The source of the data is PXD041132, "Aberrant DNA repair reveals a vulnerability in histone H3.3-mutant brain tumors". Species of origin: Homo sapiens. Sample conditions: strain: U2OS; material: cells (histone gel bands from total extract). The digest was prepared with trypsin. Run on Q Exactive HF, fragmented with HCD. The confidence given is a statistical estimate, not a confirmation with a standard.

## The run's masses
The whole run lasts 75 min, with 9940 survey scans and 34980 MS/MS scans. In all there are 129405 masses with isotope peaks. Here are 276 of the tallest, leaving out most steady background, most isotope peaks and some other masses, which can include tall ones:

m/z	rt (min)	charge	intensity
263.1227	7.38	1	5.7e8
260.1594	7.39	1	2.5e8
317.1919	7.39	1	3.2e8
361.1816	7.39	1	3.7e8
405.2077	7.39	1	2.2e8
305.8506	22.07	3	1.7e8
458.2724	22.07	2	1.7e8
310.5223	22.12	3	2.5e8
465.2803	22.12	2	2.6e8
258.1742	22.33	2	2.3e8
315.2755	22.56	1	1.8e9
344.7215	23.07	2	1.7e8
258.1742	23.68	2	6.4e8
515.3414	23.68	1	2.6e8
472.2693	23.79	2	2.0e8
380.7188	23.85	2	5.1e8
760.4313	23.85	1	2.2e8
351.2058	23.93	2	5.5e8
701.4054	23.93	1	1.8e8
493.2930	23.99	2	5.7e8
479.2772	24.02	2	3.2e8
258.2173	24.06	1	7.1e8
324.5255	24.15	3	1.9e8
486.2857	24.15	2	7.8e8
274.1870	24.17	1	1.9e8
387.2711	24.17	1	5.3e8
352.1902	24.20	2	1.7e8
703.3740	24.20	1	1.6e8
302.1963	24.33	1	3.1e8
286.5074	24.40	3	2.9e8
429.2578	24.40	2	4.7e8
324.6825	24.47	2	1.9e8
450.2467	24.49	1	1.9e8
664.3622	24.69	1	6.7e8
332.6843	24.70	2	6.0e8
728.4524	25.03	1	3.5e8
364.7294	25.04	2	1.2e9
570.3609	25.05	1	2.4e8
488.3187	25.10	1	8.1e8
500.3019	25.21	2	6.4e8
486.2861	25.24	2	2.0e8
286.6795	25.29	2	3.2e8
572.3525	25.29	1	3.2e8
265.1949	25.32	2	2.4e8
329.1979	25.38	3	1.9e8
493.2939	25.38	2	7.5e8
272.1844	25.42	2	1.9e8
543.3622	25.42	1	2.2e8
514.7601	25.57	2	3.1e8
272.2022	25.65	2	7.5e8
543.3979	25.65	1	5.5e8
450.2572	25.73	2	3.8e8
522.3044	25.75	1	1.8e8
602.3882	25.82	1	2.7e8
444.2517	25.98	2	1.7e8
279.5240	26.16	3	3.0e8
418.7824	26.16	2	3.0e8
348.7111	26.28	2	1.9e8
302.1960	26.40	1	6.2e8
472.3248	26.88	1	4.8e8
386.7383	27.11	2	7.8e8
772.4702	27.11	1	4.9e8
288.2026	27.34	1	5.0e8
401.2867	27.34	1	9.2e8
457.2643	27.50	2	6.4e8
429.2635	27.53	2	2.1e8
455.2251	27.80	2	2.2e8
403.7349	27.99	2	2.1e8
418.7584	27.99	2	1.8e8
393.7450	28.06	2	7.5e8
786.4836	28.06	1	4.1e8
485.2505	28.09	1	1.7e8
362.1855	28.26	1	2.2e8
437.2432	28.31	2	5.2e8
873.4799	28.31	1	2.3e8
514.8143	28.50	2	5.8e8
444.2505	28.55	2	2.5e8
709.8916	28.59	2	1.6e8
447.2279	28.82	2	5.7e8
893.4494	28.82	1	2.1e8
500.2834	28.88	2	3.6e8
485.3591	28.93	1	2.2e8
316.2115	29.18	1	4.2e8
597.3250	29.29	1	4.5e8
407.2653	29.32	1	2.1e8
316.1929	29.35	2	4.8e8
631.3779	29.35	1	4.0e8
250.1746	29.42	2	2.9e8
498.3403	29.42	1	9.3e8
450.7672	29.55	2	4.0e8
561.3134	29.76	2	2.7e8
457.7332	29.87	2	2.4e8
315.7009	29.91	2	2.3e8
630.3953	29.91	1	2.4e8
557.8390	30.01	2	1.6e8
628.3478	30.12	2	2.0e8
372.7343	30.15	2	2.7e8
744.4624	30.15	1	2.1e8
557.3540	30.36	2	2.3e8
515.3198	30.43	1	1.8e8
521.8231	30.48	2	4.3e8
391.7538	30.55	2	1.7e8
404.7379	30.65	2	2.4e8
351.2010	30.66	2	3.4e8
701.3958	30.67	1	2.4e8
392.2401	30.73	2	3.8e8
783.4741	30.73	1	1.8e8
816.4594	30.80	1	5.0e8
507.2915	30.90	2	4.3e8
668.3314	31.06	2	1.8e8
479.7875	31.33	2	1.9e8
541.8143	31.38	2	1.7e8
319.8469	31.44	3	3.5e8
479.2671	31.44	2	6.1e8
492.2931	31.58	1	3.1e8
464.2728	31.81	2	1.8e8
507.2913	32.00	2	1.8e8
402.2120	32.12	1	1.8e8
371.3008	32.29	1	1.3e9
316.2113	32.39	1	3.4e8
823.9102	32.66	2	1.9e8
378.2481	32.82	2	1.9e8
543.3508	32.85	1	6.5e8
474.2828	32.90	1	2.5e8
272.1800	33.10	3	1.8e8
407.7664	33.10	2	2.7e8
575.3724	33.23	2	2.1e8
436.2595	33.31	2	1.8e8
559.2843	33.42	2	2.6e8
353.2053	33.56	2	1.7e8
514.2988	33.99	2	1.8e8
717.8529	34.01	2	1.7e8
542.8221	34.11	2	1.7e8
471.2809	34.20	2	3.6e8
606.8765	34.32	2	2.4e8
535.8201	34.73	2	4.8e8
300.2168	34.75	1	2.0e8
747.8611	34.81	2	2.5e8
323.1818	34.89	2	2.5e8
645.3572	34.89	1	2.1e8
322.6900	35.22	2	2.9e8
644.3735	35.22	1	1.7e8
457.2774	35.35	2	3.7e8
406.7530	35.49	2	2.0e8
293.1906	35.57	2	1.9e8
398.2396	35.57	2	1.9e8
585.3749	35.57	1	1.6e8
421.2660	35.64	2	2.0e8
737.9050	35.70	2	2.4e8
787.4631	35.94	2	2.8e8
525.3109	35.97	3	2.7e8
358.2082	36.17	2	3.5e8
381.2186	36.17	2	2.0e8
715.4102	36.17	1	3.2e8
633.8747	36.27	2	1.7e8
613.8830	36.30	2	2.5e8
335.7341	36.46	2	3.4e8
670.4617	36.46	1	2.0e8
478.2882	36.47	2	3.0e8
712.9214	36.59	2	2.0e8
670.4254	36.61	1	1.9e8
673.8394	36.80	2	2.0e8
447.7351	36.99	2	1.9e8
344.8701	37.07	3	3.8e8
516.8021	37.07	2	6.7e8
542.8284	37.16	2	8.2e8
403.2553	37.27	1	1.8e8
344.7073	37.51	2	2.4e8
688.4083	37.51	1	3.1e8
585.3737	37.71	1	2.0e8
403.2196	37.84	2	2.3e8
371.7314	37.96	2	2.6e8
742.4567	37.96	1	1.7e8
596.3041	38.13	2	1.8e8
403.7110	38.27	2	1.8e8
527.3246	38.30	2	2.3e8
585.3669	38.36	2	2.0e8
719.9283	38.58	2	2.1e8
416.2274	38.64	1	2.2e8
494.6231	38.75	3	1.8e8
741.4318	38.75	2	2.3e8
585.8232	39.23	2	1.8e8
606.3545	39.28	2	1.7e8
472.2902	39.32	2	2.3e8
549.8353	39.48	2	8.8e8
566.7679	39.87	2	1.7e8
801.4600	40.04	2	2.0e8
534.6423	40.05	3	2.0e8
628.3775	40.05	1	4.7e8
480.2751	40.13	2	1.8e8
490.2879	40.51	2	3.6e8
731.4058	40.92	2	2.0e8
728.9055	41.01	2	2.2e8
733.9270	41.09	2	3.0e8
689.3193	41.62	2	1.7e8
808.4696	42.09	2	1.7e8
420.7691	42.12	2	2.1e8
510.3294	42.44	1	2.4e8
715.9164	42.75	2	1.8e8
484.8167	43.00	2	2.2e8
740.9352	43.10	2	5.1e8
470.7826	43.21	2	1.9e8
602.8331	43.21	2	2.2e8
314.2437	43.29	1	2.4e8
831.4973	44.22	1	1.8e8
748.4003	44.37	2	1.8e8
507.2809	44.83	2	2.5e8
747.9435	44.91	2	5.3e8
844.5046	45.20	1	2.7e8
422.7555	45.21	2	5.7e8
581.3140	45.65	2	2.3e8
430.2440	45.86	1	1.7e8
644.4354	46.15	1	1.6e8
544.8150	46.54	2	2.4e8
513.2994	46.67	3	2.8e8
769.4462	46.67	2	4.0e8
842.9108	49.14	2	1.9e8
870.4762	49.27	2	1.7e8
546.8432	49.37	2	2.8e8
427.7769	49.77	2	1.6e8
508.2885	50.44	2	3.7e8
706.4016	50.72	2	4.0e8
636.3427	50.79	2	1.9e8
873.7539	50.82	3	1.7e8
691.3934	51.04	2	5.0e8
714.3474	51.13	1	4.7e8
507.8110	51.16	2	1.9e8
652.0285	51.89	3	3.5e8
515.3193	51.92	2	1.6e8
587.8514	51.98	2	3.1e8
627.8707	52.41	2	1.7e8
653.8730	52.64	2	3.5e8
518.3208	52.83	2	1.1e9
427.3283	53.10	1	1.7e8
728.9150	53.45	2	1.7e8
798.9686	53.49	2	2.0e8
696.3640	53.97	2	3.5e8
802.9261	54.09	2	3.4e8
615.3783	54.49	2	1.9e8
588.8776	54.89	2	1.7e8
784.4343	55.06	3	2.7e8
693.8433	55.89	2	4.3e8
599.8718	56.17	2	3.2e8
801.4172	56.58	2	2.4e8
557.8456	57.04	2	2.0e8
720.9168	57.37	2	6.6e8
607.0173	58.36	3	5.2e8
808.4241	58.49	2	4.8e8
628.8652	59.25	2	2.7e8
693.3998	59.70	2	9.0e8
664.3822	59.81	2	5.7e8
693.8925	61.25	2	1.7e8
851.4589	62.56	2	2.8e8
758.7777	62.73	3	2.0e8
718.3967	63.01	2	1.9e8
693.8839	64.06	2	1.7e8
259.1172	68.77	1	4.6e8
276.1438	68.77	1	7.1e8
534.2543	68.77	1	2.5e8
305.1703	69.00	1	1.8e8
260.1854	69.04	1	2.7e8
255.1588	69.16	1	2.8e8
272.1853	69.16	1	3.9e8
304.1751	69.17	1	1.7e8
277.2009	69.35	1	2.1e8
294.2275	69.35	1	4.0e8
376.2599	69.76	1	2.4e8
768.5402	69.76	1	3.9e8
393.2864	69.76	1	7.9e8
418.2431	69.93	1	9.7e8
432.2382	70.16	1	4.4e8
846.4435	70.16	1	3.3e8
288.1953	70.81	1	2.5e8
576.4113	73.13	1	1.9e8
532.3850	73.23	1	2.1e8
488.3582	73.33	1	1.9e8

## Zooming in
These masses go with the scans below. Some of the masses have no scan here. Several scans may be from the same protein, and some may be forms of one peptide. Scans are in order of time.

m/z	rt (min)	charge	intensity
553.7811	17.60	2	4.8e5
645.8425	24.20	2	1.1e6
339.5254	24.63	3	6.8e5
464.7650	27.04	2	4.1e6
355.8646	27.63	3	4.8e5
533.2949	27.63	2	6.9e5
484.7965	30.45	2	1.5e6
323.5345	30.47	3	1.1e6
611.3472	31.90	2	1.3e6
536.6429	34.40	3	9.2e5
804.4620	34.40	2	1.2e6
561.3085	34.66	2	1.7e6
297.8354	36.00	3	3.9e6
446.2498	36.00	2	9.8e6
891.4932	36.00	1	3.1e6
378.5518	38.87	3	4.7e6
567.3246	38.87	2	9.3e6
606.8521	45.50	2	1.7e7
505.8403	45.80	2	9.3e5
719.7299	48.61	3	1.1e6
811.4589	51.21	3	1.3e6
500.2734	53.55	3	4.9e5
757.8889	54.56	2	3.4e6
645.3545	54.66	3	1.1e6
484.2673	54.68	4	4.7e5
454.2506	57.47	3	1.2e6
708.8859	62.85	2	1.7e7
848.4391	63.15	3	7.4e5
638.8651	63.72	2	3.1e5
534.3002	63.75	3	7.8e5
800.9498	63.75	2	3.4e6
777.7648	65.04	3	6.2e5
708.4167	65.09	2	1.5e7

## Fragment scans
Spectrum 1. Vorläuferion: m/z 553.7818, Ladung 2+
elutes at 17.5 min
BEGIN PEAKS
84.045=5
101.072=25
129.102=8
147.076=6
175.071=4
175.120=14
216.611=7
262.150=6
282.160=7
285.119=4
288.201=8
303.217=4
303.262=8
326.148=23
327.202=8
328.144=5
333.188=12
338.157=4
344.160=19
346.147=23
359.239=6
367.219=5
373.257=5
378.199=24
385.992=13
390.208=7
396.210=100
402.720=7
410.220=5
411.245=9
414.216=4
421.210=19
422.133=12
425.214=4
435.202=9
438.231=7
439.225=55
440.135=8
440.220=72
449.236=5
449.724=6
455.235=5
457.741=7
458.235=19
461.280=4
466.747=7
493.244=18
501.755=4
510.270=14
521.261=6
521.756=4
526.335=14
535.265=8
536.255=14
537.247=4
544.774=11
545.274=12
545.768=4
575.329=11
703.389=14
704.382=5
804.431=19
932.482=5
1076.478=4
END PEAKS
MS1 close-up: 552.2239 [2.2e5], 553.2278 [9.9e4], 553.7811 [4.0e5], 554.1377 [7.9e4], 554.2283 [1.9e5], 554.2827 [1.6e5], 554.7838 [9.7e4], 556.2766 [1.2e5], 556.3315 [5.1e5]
Annotated peaks: 175.120 is y1 +R, 262.150 is y2 +S, 333.188 is y3 +A, 461.280 is y4 +K, 575.329 is y5 +N, 703.389 is y6 +Q, 804.431 is y7 +T, 402.720 is y7 2+, 932.482 is y8 +Q, 466.747 is y8 2+, 510.270 is y9 2+ +S, 175.071 is b2 +SS, 457.741 is y8-H2O 2+, 458.235 is y8-NH3 2+, 501.755 is y9-NH3 2+, 285.119 is b3-H2O, 147.076 is a2, 544.774 is p-H2O 2+, 545.274 is p-NH3 2+, 84.045 is imm(Q-NH3), 101.072 is imm(Q)
Ranking:
  SSQTQNKASR (prob. 99%)

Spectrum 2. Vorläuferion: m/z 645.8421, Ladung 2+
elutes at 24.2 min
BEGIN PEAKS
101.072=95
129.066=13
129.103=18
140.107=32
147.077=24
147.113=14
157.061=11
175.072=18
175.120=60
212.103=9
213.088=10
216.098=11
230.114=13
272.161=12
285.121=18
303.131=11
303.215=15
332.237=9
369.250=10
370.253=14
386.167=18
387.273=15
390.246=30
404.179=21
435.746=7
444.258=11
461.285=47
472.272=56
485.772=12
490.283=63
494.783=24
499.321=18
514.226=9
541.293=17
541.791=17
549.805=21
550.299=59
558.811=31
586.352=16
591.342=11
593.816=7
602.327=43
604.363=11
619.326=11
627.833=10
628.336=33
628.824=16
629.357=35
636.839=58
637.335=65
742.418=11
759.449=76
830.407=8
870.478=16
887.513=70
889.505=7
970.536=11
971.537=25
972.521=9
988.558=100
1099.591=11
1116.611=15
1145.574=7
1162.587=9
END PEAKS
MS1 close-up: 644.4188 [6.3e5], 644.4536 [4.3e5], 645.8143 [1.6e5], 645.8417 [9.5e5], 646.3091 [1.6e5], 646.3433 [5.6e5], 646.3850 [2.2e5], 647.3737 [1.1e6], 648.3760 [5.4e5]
Compared with scan 1, this peptide measures about 184.12 Da heavier. Shared peaks include that scan's b2. Moved by the same mass, divided by the ion's charge: scan 1's y5 to 759.449 (y6 here), y6 to 887.513 (y7 here), y7 to 988.558 (y8 here), y7 2+ to 494.783 (y8 2+ here), y8 to 1116.611 (y9 here).
Annotated peaks: 147.113 is y1 +K, 303.215 is y2 +R, 390.246 is y3 +S, 461.285 is y4 +A, 759.449 is y6 +NK(prop), 887.513 is y7 +Q, 444.258 is y7 2+, 988.558 is y8 +T, 494.783 is y8 2+, 1116.611 is y9 +Q, 558.811 is y9 2+, 602.327 is y10 2+ +S, 175.072 is b2 +SS, 303.131 is b3 +Q, 404.179 is b4 +T, 830.407 is b7 +QNK(prop), 129.103 is y1-H2O, 742.418 is y6-NH3, 870.478 is y7-NH3, 435.746 is y7-NH3 2+, 971.537 is y8-NH3, 485.772 is y8-H2O 2+, 1099.591 is y9-NH3, 549.805 is y9-H2O 2+, 550.299 is y9-NH3 2+, 593.816 is y10-NH3 2+, 157.061 is b2-H2O, 285.121 is b3-H2O, 386.167 is b4-H2O, 514.226 is b5-H2O, 147.077 is a2, 636.839 is p-H2O 2+, 637.335 is p-NH3 2+, 212.103 is internal QT-H2O, 216.098 is internal SQ, 230.114 is internal QT, 101.072 is imm(Q)
Ranking:
  SSQTQNK(prop)ASRK (prob. 90%)

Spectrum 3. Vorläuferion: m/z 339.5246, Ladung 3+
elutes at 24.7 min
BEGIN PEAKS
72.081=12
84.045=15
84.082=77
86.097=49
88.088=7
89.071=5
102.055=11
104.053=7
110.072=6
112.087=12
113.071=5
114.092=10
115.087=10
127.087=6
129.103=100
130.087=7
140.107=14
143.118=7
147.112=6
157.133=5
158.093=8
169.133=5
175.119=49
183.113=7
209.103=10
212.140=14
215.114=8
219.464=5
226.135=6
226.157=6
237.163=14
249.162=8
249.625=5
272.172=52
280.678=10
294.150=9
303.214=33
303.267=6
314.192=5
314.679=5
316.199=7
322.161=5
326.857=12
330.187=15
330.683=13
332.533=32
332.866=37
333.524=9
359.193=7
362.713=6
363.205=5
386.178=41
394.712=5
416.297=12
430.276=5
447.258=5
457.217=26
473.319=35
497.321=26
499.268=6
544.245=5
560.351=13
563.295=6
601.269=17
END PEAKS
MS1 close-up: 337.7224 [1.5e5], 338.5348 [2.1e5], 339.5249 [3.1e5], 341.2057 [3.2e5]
Annotated peaks: 175.119 is y1 +R, 303.214 is y2 +K, 416.297 is y3 +L, 473.319 is y4 +G, 237.163 is y4 2+, 560.351 is y5 +S, 280.678 is y5 2+, 316.199 is y6 2+ +A, 386.178 is b4, 457.217 is b5 +A, 544.245 is b6 +S, 601.269 is b7 +G, 158.093 is y1-NH3, 333.524 is p-H2O 3+, 84.082 is imm(K-NH3), 86.097 is imm(L/I), 112.087 is imm(R-NH3)
Ranking:
  GRGDASGLKR (prob. 99%)

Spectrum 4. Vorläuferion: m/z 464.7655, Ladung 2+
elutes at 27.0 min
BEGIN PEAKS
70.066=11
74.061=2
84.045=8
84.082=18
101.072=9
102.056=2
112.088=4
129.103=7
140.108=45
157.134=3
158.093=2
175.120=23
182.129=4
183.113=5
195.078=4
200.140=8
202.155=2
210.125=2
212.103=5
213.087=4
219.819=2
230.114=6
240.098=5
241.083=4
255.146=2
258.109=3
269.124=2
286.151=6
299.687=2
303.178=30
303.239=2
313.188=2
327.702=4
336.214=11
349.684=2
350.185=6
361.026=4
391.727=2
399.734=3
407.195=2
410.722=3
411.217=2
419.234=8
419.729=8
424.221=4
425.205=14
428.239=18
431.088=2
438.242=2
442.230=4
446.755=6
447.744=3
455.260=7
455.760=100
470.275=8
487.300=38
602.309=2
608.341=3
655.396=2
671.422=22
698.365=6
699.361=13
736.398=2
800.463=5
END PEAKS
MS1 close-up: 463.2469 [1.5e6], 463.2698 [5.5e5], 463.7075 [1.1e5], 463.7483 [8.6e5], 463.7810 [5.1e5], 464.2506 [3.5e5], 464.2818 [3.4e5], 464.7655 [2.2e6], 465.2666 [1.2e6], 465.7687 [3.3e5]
Annotated peaks: 175.120 is y1 +R, 303.178 is y2 +Q, 487.300 is y4 +AL, 671.422 is y5 +K(prop), 336.214 is y5 2+, 800.463 is y6 +E, 258.109 is b2 +QE, 442.230 is b3 +K(prop), 158.093 is y1-NH3, 286.151 is y2-NH3, 470.275 is y4-NH3, 327.702 is y5-NH3 2+, 391.727 is y6-H2O 2+, 240.098 is b2-H2O, 241.083 is b2-NH3, 424.221 is b3-H2O, 425.205 is b3-NH3, 608.341 is b5-H2O, 736.398 is b6-H2O, 101.072 is a1, 230.114 is a2, 455.760 is p-H2O 2+, 313.188 is internal ALQ, 84.045 is imm(E-H2O), 102.056 is imm(E), 112.088 is imm(R-NH3)
Ranking:
  QEK(prop)ALQR (prob. 90%)

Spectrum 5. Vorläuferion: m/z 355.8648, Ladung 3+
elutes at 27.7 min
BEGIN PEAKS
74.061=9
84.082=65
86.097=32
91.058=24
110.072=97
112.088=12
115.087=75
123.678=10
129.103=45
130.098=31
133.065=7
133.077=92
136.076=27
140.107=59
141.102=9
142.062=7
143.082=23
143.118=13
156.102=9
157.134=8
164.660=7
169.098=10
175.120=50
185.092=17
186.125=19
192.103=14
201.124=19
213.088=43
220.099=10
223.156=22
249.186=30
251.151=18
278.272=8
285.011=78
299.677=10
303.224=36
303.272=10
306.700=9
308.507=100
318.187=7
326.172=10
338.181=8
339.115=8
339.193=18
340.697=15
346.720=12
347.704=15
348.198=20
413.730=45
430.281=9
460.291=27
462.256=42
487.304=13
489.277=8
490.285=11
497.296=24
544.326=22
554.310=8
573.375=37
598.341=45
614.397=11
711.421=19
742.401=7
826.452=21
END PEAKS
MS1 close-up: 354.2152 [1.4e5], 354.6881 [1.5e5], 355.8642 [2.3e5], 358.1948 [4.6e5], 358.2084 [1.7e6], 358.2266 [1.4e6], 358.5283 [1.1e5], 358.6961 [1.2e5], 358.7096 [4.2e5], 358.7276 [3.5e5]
Annotated peaks: 175.120 is y1 +R, 497.296 is y4 +GHK, 598.341 is y5 +T, 299.677 is y5 2+, 711.421 is y6 +I, 826.452 is y7 +D, 413.730 is y7 2+, 462.256 is y8 2+ +P, 308.507 is y8 3+, 143.082 is b2 +AA, 347.704 is y6-NH3 2+, 115.087 is a2, 326.172 is internal PDI, 74.061 is imm(T), 84.082 is imm(K-NH3), 86.097 is imm(L/I), 110.072 is imm(H), 112.088 is imm(R-NH3)
Ranking:
  AAPDITGHKR (prob. 99%)

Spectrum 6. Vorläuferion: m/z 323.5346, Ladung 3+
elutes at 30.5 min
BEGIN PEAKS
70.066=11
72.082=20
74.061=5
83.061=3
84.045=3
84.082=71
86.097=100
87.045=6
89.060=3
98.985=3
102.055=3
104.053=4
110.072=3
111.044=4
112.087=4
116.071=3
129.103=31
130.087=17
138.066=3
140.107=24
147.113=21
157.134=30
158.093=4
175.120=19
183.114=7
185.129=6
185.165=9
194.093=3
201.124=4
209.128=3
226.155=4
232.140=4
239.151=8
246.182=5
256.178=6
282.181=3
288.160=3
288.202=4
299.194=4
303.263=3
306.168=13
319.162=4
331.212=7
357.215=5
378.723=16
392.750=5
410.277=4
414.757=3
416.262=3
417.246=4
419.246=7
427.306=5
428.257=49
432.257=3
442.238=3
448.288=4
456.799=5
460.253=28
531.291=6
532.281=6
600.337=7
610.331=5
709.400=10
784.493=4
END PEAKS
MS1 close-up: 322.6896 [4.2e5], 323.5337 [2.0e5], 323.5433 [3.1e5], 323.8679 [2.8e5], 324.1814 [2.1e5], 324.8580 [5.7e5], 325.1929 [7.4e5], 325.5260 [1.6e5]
Annotated peaks: 147.113 is y1 +K, 74.061 is y1 2+, 319.162 is y3 +GD, 600.337 is y5 +PK(prop), 378.723 is y6 2+ +R, 428.257 is y7 2+ +V, 129.103 is y1-H2O, 130.087 is y1-NH3, 185.165 is a2, 70.066 is imm(P), 72.082 is imm(V), 84.082 is imm(K-NH3), 86.097 is imm(L/I), 112.087 is imm(R-NH3)
Ranking:
  LVRPK(prop)GDK (prob. 85%)

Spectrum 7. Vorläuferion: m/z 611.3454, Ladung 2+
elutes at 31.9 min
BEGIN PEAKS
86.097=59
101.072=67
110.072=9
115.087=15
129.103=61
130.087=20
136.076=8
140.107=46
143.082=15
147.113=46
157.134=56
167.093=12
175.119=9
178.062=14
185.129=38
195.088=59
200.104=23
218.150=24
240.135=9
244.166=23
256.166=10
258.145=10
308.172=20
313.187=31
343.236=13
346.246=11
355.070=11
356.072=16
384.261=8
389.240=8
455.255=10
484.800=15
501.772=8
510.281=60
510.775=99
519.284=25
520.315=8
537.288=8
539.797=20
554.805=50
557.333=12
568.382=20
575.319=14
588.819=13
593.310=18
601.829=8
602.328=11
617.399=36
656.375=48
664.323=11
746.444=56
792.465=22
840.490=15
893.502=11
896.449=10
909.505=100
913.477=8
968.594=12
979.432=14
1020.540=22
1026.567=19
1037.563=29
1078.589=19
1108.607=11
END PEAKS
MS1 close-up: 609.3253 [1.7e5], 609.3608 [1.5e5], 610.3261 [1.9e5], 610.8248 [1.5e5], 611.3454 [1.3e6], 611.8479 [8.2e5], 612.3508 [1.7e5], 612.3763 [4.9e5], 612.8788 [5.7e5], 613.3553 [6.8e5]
Annotated peaks: 147.113 is y1 +K, 218.150 is y2 +A, 346.246 is y3 +K, 617.399 is y5 +SK(prop), 746.444 is y6 +E, 909.505 is y7 +Y, 455.255 is y7 2+, 1037.563 is y8 +Q, 519.284 is y8 2+, 1108.607 is y9 +A, 554.805 is y9 2+, 185.129 is b2 +LA, 313.187 is b3 +Q, 129.103 is y1-H2O, 130.087 is y1-NH3, 1020.540 is y8-NH3, 510.281 is y8-H2O 2+, 510.775 is y8-NH3 2+, 157.134 is a2, 200.104 is internal AQ, 384.261 is internal K(prop)KA, 86.097 is imm(L/I), 101.072 is imm(Q), 136.076 is imm(Y)
Ranking:
  LAQYESK(prop)KAK (prob. 80%)
  LAQYESKK(prop)AK (prob. 10%)
Too few site-determining ions to place the modification firmly.

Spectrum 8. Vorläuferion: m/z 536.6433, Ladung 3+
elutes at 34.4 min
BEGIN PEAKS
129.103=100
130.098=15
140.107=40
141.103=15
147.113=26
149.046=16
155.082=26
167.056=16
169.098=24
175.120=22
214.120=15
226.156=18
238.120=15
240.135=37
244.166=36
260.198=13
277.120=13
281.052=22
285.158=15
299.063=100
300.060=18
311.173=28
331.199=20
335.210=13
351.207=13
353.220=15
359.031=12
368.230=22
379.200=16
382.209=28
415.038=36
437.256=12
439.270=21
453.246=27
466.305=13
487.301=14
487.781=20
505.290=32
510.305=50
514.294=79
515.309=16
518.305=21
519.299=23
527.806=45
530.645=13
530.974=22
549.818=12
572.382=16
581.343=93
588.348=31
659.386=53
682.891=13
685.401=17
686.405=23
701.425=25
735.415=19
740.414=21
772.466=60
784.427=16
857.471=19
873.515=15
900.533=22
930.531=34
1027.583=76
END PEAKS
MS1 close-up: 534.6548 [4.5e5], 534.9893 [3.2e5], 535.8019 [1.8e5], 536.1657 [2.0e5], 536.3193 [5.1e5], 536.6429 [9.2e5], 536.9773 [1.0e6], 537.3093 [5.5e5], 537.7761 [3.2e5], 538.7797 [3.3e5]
Annotated peaks: 147.113 is y1 +K, 244.166 is y2 +P, 331.199 is y3 +S, 572.382 is y5 +KL, 701.425 is y6 +E, 772.466 is y7 +A, 873.515 is y8 +T, 437.256 is y8 2+, 930.531 is y9 +G, 1027.583 is y10 +P, 514.294 is y10 2+, 549.818 is y11 2+ +A, 740.414 is y16 2+, 226.156 is b2 +KP, 368.230 is b4 +AA, 439.270 is b5 +A, 510.305 is b6 +A, 581.343 is b7 +A, 735.415 is b9 +PG, 682.891 is b15 2+, 129.103 is y1-H2O, 505.290 is y10-H2O 2+, 530.645 is p-H2O 3+, 530.974 is p-NH3 3+, 141.103 is internal PA-CO, 155.082 is internal PG, 169.098 is internal PA, 214.120 is internal AAA, 240.135 is internal PAA, 285.158 is internal AAAA, 311.173 is internal PAAA, 382.209 is internal PAAAA, 453.246 is internal PAAAAA
Ranking:
  KPAAAAAPGTAEKLSPK (prob. 99%)

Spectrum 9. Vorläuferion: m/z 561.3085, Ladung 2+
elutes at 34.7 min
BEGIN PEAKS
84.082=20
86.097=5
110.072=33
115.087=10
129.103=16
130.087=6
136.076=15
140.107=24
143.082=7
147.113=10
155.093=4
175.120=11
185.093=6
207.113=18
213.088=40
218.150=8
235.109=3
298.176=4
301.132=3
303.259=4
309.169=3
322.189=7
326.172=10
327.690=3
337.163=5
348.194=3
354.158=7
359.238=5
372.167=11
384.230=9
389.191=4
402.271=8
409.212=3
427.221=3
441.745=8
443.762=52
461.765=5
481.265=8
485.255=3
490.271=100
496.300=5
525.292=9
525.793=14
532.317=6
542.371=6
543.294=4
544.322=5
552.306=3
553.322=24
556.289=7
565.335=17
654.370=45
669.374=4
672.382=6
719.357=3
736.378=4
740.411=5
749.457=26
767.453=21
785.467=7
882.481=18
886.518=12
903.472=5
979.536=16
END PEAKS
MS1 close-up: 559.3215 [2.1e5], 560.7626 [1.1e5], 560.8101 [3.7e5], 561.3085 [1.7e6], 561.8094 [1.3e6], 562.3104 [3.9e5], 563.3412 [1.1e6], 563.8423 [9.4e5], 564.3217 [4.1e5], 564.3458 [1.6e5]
Against scan 5, the neutral mass is about 56.03 Da heavier. Shared peaks include that scan's b2 and y1. Moved by the same mass, divided by the ion's charge: that scan's y4 to 553.322, y5 to 654.370, y5 2+ to 327.690, y6 to 767.453, y7 to 882.481.
Annotated peaks: 175.120 is y1 +R, 359.238 is y2 +K(prop), 496.300 is y3 +H, 553.322 is y4 +G, 654.370 is y5 +T, 327.690 is y5 2+, 767.453 is y6 +I, 384.230 is y6 2+, 882.481 is y7 +D, 441.745 is y7 2+, 979.536 is y8 +P, 490.271 is y8 2+, 525.793 is y9 2+ +A, 143.082 is b2 +AA, 481.265 is y8-H2O 2+, 115.087 is a2, 552.306 is p-H2O 2+, 185.093 is internal PD-CO, 213.088 is internal PD, 322.189 is internal HK(prop), 326.172 is internal PDI, 427.221 is internal PDIT, 86.097 is imm(L/I), 110.072 is imm(H)
Ranking:
  AAPDITGHK(prop)R (prob. 90%)

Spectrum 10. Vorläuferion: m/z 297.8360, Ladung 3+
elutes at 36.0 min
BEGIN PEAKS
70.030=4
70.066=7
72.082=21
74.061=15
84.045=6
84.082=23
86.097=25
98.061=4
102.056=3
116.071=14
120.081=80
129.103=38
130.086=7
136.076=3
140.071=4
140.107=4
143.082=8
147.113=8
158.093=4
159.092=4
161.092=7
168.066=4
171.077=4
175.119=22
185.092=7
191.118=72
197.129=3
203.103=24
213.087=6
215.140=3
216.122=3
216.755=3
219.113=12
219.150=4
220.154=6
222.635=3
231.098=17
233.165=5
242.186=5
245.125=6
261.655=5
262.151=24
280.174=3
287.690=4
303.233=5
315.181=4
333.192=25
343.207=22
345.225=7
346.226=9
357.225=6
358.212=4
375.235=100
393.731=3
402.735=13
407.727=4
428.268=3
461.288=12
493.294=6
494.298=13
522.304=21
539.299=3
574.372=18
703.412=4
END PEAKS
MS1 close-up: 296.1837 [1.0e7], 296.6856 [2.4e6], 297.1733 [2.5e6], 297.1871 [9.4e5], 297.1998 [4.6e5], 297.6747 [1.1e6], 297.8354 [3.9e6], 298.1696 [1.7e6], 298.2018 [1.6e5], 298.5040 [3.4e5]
Annotated peaks: 147.113 is y1 +K, 74.061 is y1 2+, 333.192 is y2 +W, 461.288 is y3 +K, 574.372 is y4 +I, 287.690 is y4 2+, 703.412 is y5 +E, 402.735 is y6 2+ +T, 129.103 is y1-H2O, 130.086 is y1-NH3, 315.181 is y2-H2O, 222.635 is y3-NH3 2+, 343.207 is y5-H2O 2+, 393.731 is y6-H2O 2+, 171.077 is b2-H2O, 161.092 is a2, 428.268 is internal IKW, 84.045 is imm(E-H2O), 84.082 is imm(K-NH3), 86.097 is imm(L/I), 102.056 is imm(E), 159.092 is imm(W)
Ranking:
  STEIKWK (prob. 99%)

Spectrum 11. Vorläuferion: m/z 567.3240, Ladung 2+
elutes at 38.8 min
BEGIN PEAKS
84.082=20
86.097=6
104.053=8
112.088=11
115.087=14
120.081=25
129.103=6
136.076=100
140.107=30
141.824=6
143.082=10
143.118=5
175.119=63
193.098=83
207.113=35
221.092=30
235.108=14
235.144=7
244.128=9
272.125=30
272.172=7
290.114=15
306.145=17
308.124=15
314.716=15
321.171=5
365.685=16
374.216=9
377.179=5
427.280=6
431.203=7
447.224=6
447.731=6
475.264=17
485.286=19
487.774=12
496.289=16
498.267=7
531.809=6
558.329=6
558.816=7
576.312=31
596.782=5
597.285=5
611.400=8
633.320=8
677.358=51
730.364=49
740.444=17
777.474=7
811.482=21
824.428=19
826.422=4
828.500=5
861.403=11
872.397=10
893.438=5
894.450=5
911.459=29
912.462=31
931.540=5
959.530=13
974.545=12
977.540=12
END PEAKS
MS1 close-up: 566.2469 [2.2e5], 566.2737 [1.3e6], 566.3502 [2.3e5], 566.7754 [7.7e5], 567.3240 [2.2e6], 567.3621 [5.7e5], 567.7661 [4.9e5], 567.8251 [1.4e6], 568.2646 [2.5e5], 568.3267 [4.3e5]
Annotated peaks: 175.119 is y1 +R, 314.716 is y4 2+ +K(prop)LR, 828.500 is y6 +AE, 496.289 is y7 2+ +Y, 531.809 is y8 2+ +A, 143.082 is b2 +AA, 306.145 is b3 +Y, 377.179 is b4 +A, 959.530 is b8, 427.280 is y3-NH3, 611.400 is y4-NH3, 740.444 is y5-NH3, 811.482 is y6-NH3, 974.545 is y7-NH3, 487.774 is y7-NH3 2+, 115.087 is a2, 931.540 is a8, 558.329 is p-H2O 2+, 558.816 is p-NH3 2+, 86.097 is imm(L/I), 112.088 is imm(R-NH3), 136.076 is imm(Y)
Ranking:
  AAYAEK(prop)LRR (prob. 90%)

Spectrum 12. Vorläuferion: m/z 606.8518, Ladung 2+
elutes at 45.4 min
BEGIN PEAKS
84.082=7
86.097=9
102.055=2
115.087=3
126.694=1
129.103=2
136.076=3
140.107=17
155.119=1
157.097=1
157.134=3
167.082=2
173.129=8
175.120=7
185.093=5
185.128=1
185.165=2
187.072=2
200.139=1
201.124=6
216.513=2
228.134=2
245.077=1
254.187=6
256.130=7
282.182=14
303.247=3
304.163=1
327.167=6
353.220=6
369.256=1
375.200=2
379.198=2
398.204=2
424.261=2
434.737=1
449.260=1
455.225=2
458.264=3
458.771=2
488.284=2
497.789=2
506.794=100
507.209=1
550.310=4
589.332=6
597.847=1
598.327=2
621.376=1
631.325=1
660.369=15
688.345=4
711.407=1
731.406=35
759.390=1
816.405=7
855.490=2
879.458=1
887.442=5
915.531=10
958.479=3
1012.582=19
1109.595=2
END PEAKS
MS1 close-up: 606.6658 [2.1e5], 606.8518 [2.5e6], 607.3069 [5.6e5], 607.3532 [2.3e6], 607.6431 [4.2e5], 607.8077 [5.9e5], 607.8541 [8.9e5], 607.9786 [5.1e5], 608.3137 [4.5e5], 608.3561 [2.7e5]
Annotated peaks: 175.120 is y1 +R, 304.163 is y2 +E, 375.200 is y3 +A, 488.284 is y4 +L, 589.332 is y5 +T, 660.369 is y6 +A, 731.406 is y7 +A, 915.531 is y8 +K(prop), 458.264 is y8 2+, 1012.582 is y9 +P, 506.794 is y9 2+, 550.310 is y10 2+ +S, 201.124 is b2 +LS, 449.260 is y8-H2O 2+, 497.789 is y9-H2O 2+, 173.129 is a2, 597.847 is p-H2O 2+, 157.097 is internal SP-CO, 157.134 is internal LA-CO, 167.082 is internal SP-H2O, 185.093 is internal SP, 185.128 is internal LA, 254.187 is internal PK(prop)-CO, 282.182 is internal PK(prop), 353.220 is internal PK(prop)A, 86.097 is imm(L/I), 102.055 is imm(E)
Ranking:
  LSPK(prop)AATLAER (prob. 90%)

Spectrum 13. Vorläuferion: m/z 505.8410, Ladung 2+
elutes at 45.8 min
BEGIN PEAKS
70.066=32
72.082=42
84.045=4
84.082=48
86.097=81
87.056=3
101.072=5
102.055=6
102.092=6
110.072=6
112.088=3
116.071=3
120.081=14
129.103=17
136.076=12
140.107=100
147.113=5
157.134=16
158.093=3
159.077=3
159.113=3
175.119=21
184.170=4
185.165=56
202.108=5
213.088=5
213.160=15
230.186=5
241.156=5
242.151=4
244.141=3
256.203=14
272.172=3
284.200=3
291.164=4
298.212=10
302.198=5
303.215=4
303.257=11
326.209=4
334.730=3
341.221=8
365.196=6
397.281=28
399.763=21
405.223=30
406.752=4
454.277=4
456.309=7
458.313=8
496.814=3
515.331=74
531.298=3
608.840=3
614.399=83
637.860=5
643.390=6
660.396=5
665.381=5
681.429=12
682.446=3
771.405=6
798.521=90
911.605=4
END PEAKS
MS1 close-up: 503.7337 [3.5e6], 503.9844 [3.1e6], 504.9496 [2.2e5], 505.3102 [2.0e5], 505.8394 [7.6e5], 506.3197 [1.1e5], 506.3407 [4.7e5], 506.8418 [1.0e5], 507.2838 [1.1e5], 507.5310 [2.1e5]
Annotated peaks: 175.119 is y1 +R, 458.313 is y3 +K(prop)V, 515.331 is y4 +G, 614.399 is y5 +V, 798.521 is y6 +K(prop), 399.763 is y6 2+, 911.605 is y7 +I, 456.309 is y7 2+, 213.160 is b2 +VI, 397.281 is b3 +K(prop), 158.093 is y1-NH3, 185.165 is a2, 242.151 is internal GK(prop), 256.203 is internal K(prop)V-CO, 284.200 is internal K(prop)V, 298.212 is internal IK(prop), 341.221 is internal K(prop)VG, 72.082 is imm(V), 86.097 is imm(L/I), 112.088 is imm(R-NH3)
Ranking:
  VIK(prop)VGK(prop)VR (prob. 90%)

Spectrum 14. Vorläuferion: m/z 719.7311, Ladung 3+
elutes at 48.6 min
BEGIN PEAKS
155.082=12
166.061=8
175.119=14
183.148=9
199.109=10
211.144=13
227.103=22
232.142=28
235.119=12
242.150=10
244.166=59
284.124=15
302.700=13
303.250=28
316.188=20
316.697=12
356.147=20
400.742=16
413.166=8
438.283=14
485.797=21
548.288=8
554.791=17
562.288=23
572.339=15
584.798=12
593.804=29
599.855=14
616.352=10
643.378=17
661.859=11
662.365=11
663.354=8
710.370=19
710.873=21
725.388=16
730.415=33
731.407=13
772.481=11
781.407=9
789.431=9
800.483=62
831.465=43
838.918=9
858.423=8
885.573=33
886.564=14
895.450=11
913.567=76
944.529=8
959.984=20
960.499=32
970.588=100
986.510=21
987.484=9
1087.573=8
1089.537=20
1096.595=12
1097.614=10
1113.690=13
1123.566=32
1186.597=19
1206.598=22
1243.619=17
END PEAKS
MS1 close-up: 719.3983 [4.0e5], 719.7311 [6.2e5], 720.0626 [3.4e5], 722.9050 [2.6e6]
Annotated peaks: 244.166 is y2 +PK, 572.339 is y6, 643.378 is y7 +A, 730.415 is y8 +S, 831.465 is y9 +T, 960.499 is y10 +E, 1089.537 is y11 +E, 1186.597 is y12 +P, 593.804 is y12 2+, 1243.619 is y13 +G, 438.283 is b3 +K(prop)PR, 316.697 is b5 2+ +PP, 800.483 is b7 +PA, 400.742 is b7 2+, 913.567 is b8 +L, 970.588 is b9 +G, 485.797 is b9 2+, 663.354 is b12 2+ +PEE, 584.798 is y12-H2O 2+, 772.481 is a7, 885.573 is a8, 155.082 is internal GP, 183.148 is internal LP-CO, 199.109 is internal PE-CO, 211.144 is internal LP, 227.103 is internal PE, 242.150 is internal ALG, 284.124 is internal GPE, 356.147 is internal PEE, 413.166 is internal GPEE
Ranking:
  K(prop)PRPPPALGPEETSASAGLPK picked at isotope +1 (prob. 40%)
  (prop)-KPRPPPALGPEETSASAGLPK picked at isotope +1 (prob. 35%)
Too few site-determining ions to place the modification firmly.

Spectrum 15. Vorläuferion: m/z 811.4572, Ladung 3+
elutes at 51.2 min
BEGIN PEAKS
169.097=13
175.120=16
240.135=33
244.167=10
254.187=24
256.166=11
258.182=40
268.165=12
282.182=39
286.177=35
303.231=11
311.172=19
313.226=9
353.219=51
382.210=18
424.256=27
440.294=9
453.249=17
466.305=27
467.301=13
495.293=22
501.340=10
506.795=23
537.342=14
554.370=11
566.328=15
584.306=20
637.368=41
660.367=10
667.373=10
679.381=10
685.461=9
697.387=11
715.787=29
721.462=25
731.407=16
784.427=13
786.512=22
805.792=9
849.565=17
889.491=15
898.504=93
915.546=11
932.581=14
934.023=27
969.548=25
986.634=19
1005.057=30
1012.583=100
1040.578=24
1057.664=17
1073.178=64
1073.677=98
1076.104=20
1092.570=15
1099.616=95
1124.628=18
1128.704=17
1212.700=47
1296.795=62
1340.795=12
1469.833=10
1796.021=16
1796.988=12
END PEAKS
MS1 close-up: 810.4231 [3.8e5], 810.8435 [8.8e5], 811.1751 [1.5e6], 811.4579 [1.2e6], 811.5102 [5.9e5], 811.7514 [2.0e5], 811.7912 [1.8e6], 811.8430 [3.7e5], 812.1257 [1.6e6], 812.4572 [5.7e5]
Compared with scan 12, the neutral mass is about 1219.66 Da heavier. The peaks in common include that scan's y1, y6, y7, y9 and y9 2+.
Annotated peaks: 175.120 is y1 +R, 660.367 is y6, 731.407 is y7 +A, 1012.583 is y9 +PK(prop), 506.795 is y9 2+, 1099.616 is y10 +S, 1212.700 is y11 +L, 1340.795 is y12 +K, 1469.833 is y13 +E, 898.504 is y17 2+, 934.023 is y18 2+ +A, 969.548 is y19 2+ +A, 1005.057 is y20 2+ +A, 1040.578 is y21 2+ +A, 1076.104 is y22 2+ +A, 1124.628 is y23 2+ +P, 282.182 is b2 +K(prop)P, 353.219 is b3 +A, 424.256 is b4 +A, 495.293 is b5 +A, 566.328 is b6 +A, 637.368 is b7 +A, 1092.570 is b12, 667.373 is b14 2+ +KL, 889.491 is y17-H2O 2+, 254.187 is a2, 467.301 is a5, 169.097 is internal PA, 240.135 is internal PAA, 256.166 is internal K(prop)A, 268.165 is internal ATL-H2O, 286.177 is internal ATL, 311.172 is internal PAAA, 382.210 is internal PAAAA, 453.249 is internal PAAAAA, 584.306 is internal PGTAEK
Ranking:
  K(prop)PAAAAAPGTAEKLSPK(prop)AATLAER (prob. 90%)

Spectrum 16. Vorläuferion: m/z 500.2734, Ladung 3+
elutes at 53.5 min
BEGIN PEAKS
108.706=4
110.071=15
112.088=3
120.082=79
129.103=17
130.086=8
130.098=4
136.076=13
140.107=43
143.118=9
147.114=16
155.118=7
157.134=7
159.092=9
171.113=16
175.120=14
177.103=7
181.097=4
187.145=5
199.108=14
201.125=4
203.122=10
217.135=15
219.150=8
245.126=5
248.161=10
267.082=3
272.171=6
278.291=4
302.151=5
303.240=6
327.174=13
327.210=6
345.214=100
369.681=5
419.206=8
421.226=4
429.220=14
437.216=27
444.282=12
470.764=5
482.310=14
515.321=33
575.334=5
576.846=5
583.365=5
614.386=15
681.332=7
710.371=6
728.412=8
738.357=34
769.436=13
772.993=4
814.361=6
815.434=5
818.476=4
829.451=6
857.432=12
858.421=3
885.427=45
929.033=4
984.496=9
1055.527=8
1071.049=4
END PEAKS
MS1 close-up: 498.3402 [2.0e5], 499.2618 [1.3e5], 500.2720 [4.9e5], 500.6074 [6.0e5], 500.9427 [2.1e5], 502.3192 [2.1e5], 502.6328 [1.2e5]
Annotated peaks: 147.114 is y1 +K, 248.161 is y2 +T, 345.214 is y3 +P, 444.282 is y4 +V, 515.321 is y5 +A, 614.386 is y6 +V, 818.476 is y8 +GF, 437.216 is b3 +K(prop)DH, 681.332 is b5 +PF, 738.357 is b6 +G, 369.681 is b6 2+, 885.427 is b7 +F, 984.496 is b8 +V, 1055.527 is b9 +A, 129.103 is y1-H2O, 130.086 is y1-NH3, 419.206 is b3-H2O, 157.134 is a1, 857.432 is a7, 143.118 is internal VA-CO, 171.113 is internal VA, 181.097 is internal PT-H2O, 199.108 is internal PT, 217.135 is internal PF-CO, 245.126 is internal PF, 302.151 is internal PFG, 110.071 is imm(H), 120.082 is imm(F)
Ranking:
  K(prop)DHPFGFVAVPTK (prob. 85%)

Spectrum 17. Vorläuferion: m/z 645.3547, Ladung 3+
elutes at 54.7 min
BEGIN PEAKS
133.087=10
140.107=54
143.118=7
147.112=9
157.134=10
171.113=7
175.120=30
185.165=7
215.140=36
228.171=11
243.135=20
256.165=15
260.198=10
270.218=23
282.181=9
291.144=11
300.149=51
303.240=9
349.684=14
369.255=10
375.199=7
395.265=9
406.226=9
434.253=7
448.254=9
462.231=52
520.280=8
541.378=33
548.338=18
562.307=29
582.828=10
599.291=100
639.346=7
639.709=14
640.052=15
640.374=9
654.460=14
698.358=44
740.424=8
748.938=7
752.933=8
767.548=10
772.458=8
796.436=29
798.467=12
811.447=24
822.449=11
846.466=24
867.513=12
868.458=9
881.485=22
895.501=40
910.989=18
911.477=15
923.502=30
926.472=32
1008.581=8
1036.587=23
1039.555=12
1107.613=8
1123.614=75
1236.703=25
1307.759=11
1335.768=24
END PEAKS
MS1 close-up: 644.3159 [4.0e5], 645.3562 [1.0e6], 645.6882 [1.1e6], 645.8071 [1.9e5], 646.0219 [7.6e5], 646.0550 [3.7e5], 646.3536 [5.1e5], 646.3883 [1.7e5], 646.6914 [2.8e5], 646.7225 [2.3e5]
Annotated peaks: 175.120 is y1 +R, 375.199 is y3 +AE, 462.231 is y4 +S, 599.291 is y5 +H, 300.149 is y5 2+, 698.358 is y6 +V, 349.684 is y6 2+, 811.447 is y7 +L, 406.226 is y7 2+, 926.472 is y8 +D, 1039.555 is y9 +L, 520.280 is y9 2+, 846.466 is y16 2+, 910.989 is y17 2+ +E, 243.135 is b2 +LE, 796.436 is b8, 895.501 is b9 +V, 448.254 is b9 2+, 1008.581 is b10 +L, 1123.614 is b11 +D, 562.307 is b11 2+, 1236.703 is b12 +L, 1335.768 is b13 +V, 291.144 is y5-H2O 2+, 215.140 is a2, 867.513 is a9, 639.346 is p-H2O 3+, 143.118 is internal AV-CO, 171.113 is internal AV
Ranking:
  LEAARPSAVLDLVHSAER (prob. 99%)

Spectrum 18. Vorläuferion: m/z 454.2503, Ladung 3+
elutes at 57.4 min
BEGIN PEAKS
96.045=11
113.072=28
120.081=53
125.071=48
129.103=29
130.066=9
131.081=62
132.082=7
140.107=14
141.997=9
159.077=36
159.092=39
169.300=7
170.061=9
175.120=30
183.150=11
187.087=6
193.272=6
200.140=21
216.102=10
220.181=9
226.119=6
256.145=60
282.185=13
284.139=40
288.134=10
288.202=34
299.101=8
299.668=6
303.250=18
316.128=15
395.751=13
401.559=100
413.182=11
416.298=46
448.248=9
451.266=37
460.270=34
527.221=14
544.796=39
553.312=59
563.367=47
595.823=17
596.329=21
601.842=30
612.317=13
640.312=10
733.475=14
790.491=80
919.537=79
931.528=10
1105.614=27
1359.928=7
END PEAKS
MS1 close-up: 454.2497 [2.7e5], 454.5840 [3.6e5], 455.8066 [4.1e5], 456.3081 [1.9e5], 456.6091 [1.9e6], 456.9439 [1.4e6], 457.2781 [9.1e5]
Annotated peaks: 175.120 is y1 +R, 288.202 is y2 +L, 416.298 is y3 +K, 563.367 is y4 +F, 282.185 is y4 2+, 733.475 is y6 +GL, 790.491 is y7 +G, 395.751 is y7 2+, 919.537 is y8 +E, 460.270 is y8 2+, 1105.614 is y9 +W, 553.312 is y9 2+, 601.842 is y10 2+ +P, 401.559 is y10 3+, 159.077 is b2 +GT, 200.140 is y3-NH3 2+, 451.266 is y8-H2O 2+, 544.796 is y9-NH3 2+, 131.081 is a2, 448.248 is p-H2O 3+, 256.145 is internal PW-CO, 284.139 is internal PW, 288.134 is internal WE-CO, 316.128 is internal WE, 413.182 is internal PWE, 640.312 is internal PWEGGL, 120.081 is imm(F), 159.092 is imm(W)
Ranking:
  GTPWEGGLFKLR (prob. 99%)

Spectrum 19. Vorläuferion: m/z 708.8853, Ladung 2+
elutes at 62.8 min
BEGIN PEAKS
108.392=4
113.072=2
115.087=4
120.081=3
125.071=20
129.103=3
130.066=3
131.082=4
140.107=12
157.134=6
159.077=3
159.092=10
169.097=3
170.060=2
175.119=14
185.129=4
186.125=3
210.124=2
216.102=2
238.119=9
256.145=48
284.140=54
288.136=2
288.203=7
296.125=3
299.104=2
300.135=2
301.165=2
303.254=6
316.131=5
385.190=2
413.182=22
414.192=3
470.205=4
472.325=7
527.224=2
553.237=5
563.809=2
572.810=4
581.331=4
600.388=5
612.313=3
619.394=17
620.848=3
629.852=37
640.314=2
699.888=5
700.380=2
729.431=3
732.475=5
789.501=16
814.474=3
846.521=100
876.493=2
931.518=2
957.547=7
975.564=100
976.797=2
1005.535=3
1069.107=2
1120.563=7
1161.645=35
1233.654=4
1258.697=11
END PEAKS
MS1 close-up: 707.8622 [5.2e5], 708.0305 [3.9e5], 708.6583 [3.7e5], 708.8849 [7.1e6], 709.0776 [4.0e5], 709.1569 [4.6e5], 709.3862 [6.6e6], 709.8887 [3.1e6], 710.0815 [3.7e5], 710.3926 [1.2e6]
Relative to scan 18, the neutral mass is about 56.03 Da heavier. The peaks in common include scan 18's b2, y1 and y2. Shifted by that mass: that scan's y3 to 472.325, y4 to 619.394, y6 to 789.501, y7 to 846.521, y8 to 975.564.
Annotated peaks: 175.119 is y1 +R, 288.203 is y2 +L, 472.325 is y3 +K(prop), 619.394 is y4 +F, 732.475 is y5 +L, 789.501 is y6 +G, 846.521 is y7 +G, 975.564 is y8 +E, 1161.645 is y9 +W, 581.331 is y9 2+, 1258.697 is y10 +P, 629.852 is y10 2+, 159.077 is b2 +GT, 957.547 is y8-H2O, 572.810 is y9-NH3 2+, 620.848 is y10-H2O 2+, 238.119 is b3-H2O, 553.237 is b5-H2O, 131.082 is a2, 699.888 is p-H2O 2+, 700.380 is p-NH3 2+, 256.145 is internal PW-CO, 284.140 is internal PW, 288.136 is internal WE-CO, 316.131 is internal WE, 385.190 is internal TPW, 413.182 is internal PWE, 470.205 is internal PWEG, 527.224 is internal PWEGG, 640.314 is internal PWEGGL, 120.081 is imm(F), 159.092 is imm(W)
Ranking:
  GTPWEGGLFK(prop)LR (prob. 90%)

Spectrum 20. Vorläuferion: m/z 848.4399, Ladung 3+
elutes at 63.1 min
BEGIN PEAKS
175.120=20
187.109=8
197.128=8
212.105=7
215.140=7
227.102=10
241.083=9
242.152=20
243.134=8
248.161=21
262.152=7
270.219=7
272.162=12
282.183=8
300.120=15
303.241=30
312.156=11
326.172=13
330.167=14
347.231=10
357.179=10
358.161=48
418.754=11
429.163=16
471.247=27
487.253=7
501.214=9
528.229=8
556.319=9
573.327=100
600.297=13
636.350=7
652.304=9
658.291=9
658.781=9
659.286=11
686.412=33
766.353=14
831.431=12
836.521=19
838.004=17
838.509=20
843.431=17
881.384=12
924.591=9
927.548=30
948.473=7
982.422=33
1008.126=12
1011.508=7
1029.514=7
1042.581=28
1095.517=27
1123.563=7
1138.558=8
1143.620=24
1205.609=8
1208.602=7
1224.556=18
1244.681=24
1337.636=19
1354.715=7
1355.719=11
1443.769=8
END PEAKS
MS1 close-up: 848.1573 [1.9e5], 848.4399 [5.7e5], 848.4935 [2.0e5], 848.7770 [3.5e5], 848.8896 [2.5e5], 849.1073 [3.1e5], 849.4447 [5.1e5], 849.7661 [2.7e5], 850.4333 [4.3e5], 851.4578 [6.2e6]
Annotated peaks: 248.161 is y2 +TK, 347.231 is y3 +V, 573.327 is y5 +PE, 686.412 is y6 +L, 927.548 is y8 +GK(prop), 1042.581 is y9 +D, 1143.620 is y10 +T, 1244.681 is y11 +T, 1443.769 is y13 +AQ, 272.162 is b3 +SAL, 487.253 is b5 +QS, 843.431 is b8 +INE, 1029.514 is b9 +W, 1354.715 is y12-H2O, 1355.719 is y12-NH3, 1011.508 is b9-H2O, 312.156 is internal EVT-H2O, 326.172 is internal PEV, 330.167 is internal EVT, 357.179 is internal INE, 501.214 is internal NEWA
Ranking:
  SALQSINEWAAQTTDGK(prop)LPEVTK (prob. 90%)

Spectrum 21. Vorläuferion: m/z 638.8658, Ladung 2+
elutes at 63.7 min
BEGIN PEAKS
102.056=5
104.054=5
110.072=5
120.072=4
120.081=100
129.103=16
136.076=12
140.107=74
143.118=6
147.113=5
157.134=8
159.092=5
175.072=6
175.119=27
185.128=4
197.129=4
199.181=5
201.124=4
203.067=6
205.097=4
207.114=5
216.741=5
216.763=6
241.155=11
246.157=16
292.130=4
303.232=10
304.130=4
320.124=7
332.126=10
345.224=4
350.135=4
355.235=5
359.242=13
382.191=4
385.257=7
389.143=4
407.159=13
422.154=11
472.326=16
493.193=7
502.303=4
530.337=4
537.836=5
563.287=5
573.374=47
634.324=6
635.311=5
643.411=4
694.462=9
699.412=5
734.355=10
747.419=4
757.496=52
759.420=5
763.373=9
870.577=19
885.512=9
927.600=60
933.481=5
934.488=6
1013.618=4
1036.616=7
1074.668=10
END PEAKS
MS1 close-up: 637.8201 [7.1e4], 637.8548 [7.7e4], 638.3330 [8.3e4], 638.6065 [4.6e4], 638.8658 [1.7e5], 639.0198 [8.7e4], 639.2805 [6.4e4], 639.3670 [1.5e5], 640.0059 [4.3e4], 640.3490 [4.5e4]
Annotated peaks: 175.119 is y1 +R, 246.157 is y2 +A, 359.242 is y3 +L, 472.326 is y4 +L, 573.374 is y5 +T, 757.496 is y6 +K(prop), 870.577 is y7 +L, 927.600 is y8 +G, 1074.668 is y9 +F, 537.836 is y9 2+, 203.067 is b2 +DS, 350.135 is b3 +F, 407.159 is b4 +G, 332.126 is b3-H2O, 389.143 is b4-H2O, 175.072 is a2, 157.134 is internal LA-CO, 185.128 is internal LA, 205.097 is internal FG, 292.130 is internal SFG, 355.235 is internal GLK(prop), 502.303 is internal FGLK(prop), 120.081 is imm(F)
Ranking:
  DSFGLK(prop)TLLAR (prob. 90%)

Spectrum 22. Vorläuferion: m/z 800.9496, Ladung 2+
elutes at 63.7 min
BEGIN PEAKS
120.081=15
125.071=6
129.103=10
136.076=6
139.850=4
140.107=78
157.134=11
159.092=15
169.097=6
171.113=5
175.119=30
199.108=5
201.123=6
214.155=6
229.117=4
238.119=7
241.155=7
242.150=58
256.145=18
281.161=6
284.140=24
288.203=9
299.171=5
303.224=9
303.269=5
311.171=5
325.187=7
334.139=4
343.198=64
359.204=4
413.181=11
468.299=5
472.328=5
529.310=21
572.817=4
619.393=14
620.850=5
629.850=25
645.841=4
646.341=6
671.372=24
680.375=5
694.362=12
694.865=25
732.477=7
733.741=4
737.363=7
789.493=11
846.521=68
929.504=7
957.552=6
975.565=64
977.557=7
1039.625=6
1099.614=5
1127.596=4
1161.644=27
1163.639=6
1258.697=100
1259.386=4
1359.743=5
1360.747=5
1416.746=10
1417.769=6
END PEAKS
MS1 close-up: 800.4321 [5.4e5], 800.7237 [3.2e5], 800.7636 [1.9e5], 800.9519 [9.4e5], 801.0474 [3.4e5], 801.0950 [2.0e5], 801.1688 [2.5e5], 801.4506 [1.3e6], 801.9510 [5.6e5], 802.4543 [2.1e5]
Compared with scan 19, the neutral mass is about 184.13 Da heavier. The peaks in common include that scan's y4, y5, y6, y7, y8, y9, y10 and y10 2+. Shifted by that mass: that scan's b2 to 343.198 (b3 here).
Annotated peaks: 175.119 is y1 +R, 288.203 is y2 +L, 472.328 is y3 +K(prop), 619.393 is y4 +F, 732.477 is y5 +L, 789.493 is y6 +G, 846.521 is y7 +G, 975.565 is y8 +E, 1161.644 is y9 +W, 1258.697 is y10 +P, 629.850 is y10 2+, 1359.743 is y11 +T, 680.375 is y11 2+, 242.150 is b2 +K(prop)G, 343.198 is b3 +T, 957.552 is y8-H2O, 572.817 is y9-NH3 2+, 620.850 is y10-H2O 2+, 671.372 is y11-H2O 2+, 325.187 is b3-H2O, 737.363 is b6-H2O, 157.134 is a1, 214.155 is a2, 171.113 is internal GL, 199.108 is internal TP, 256.145 is internal PW-CO, 284.140 is internal PW, 413.181 is internal PWE, 120.081 is imm(F), 159.092 is imm(W), 1360.747 is y11 isotope
Ranking:
  K(prop)GTPWEGGLFK(prop)LR (prob. 85%)

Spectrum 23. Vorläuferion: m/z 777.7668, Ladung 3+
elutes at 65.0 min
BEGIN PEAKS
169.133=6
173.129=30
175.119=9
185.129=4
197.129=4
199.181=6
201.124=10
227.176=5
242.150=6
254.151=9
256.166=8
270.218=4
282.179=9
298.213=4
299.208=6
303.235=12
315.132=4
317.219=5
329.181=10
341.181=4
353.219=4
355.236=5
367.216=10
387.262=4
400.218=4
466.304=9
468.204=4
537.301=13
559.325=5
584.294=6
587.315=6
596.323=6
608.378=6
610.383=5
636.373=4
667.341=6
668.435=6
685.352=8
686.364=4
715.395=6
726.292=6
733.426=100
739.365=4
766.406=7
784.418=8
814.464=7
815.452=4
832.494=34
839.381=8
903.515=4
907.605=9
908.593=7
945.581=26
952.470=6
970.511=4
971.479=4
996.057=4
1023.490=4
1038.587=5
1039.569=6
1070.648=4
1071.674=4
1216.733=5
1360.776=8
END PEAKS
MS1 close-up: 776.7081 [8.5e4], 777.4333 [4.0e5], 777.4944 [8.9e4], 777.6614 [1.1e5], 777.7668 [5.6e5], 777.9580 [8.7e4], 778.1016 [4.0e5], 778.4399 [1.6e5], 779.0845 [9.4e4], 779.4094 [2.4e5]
Annotated peaks: 317.219 is y3 +GIK, 537.301 is y5 +GY, 636.373 is y6 +V, 733.426 is y7 +P, 367.216 is y7 2+, 832.494 is y8 +V, 945.581 is y9 +L, 1216.733 is y11 +SK(prop), 1360.776 is y13 +GS, 201.124 is b2 +SI, 329.181 is b3 +Q, 400.218 is b4 +A, 685.352 is b7 +DGL, 784.418 is b8 +V, 970.511 is b9 +W, 299.208 is y3-H2O, 815.452 is y8-NH3, 814.464 is y15-H2O 2+, 667.341 is b7-H2O, 766.406 is b8-H2O, 173.129 is a2, 169.133 is internal VP-CO, 197.129 is internal VP, 242.150 is internal IQ, 254.151 is internal PVG, 270.218 is internal K(prop)L-CO, 298.213 is internal K(prop)L, 315.132 is internal QAD, 353.219 is internal VPVG, 587.315 is internal PVGYGI
Ranking:
  SIQADGLVWGSSK(prop)LVPVGYGIK picked at isotope +1 (prob. 90%)

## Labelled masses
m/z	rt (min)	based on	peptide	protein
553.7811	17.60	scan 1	SSQTQNKASR	SET (or a close relative)
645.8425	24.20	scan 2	SSQTQNK(prop)ASRK	SET (or a close relative)
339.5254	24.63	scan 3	GRGDASGLKR	TOMM70
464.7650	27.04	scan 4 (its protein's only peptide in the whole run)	QEK(prop)ALQR	ZNF804A (rests on one peptide)
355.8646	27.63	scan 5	AAPDITGHKR	NPTN
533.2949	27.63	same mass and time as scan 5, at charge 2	AAPDITGHKR	NPTN
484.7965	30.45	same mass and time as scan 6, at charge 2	LVRPK(prop)GDK	SERPINH1
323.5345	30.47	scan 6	LVRPK(prop)GDK	SERPINH1
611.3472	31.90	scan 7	LAQYESK(prop)KAK (site uncertain)	EEF1B2
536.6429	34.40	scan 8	KPAAAAAPGTAEKLSPK	SERPINH1
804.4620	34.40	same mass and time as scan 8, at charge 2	KPAAAAAPGTAEKLSPK	SERPINH1
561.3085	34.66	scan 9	AAPDITGHK(prop)R	NPTN
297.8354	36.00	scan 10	STEIKWK	SET
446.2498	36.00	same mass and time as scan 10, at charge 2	STEIKWK	SET
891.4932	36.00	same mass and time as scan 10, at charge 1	STEIKWK	SET
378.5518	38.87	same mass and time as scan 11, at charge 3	AAYAEK(prop)LRR	PGP
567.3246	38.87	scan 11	AAYAEK(prop)LRR	PGP
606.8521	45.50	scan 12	LSPK(prop)AATLAER	SERPINH1
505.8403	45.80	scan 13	VIK(prop)VGK(prop)VR	IDH3B
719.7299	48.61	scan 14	K(prop)PRPPPALGPEETSASAGLPK picked at isotope +1 (only a guess)	SET, if the peptide is right
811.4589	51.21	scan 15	K(prop)PAAAAAPGTAEKLSPK(prop)AATLAER	SERPINH1
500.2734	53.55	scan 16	K(prop)DHPFGFVAVPTK	UBE2I
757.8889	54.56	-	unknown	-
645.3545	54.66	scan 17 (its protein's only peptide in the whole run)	LEAARPSAVLDLVHSAER	CTU1 (rests on one peptide)
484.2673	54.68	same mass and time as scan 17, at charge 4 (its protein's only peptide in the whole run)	LEAARPSAVLDLVHSAER	CTU1 (rests on one peptide)
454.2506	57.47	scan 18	GTPWEGGLFKLR	UBE2I
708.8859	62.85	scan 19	GTPWEGGLFK(prop)LR	UBE2I
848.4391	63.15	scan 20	SALQSINEWAAQTTDGK(prop)LPEVTK	SERPINH1
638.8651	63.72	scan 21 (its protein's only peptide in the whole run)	DSFGLK(prop)TLLAR	PPT2 (rests on one peptide)
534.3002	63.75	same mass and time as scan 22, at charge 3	K(prop)GTPWEGGLFK(prop)LR	UBE2I
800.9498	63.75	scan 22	K(prop)GTPWEGGLFK(prop)LR	UBE2I
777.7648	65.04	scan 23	SIQADGLVWGSSK(prop)LVPVGYGIK picked at isotope +1	EEF1B2
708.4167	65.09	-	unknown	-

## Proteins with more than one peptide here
- Scans 1, 2 and 10: 3 peptides of Protein SET (SET, Q01105). These scans cover residues 168-174 and 183-193 of its 290 residues. 2 of the peptides could also come from a close relative. Scan 14 may belong here too.
- Scans 6, 8, 12, 15 and 20: 5 peptides of Serpin H1 (SERPINH1, P50454). These scans cover residues 23-46, 168-190 and 406-413 of its 418 residues.
- Scans 7 and 23: 2 peptides of Elongation factor 1-beta (EEF1B2, P24534). These scans cover residues 123-132 and 164-185 of its 225 residues.
- Scans 16, 18, 19 and 22: 3 peptides of SUMO-conjugating enzyme UBC9 (UBE2I, P63279). These scans cover residues 18-30 and 49-61 of its 158 residues.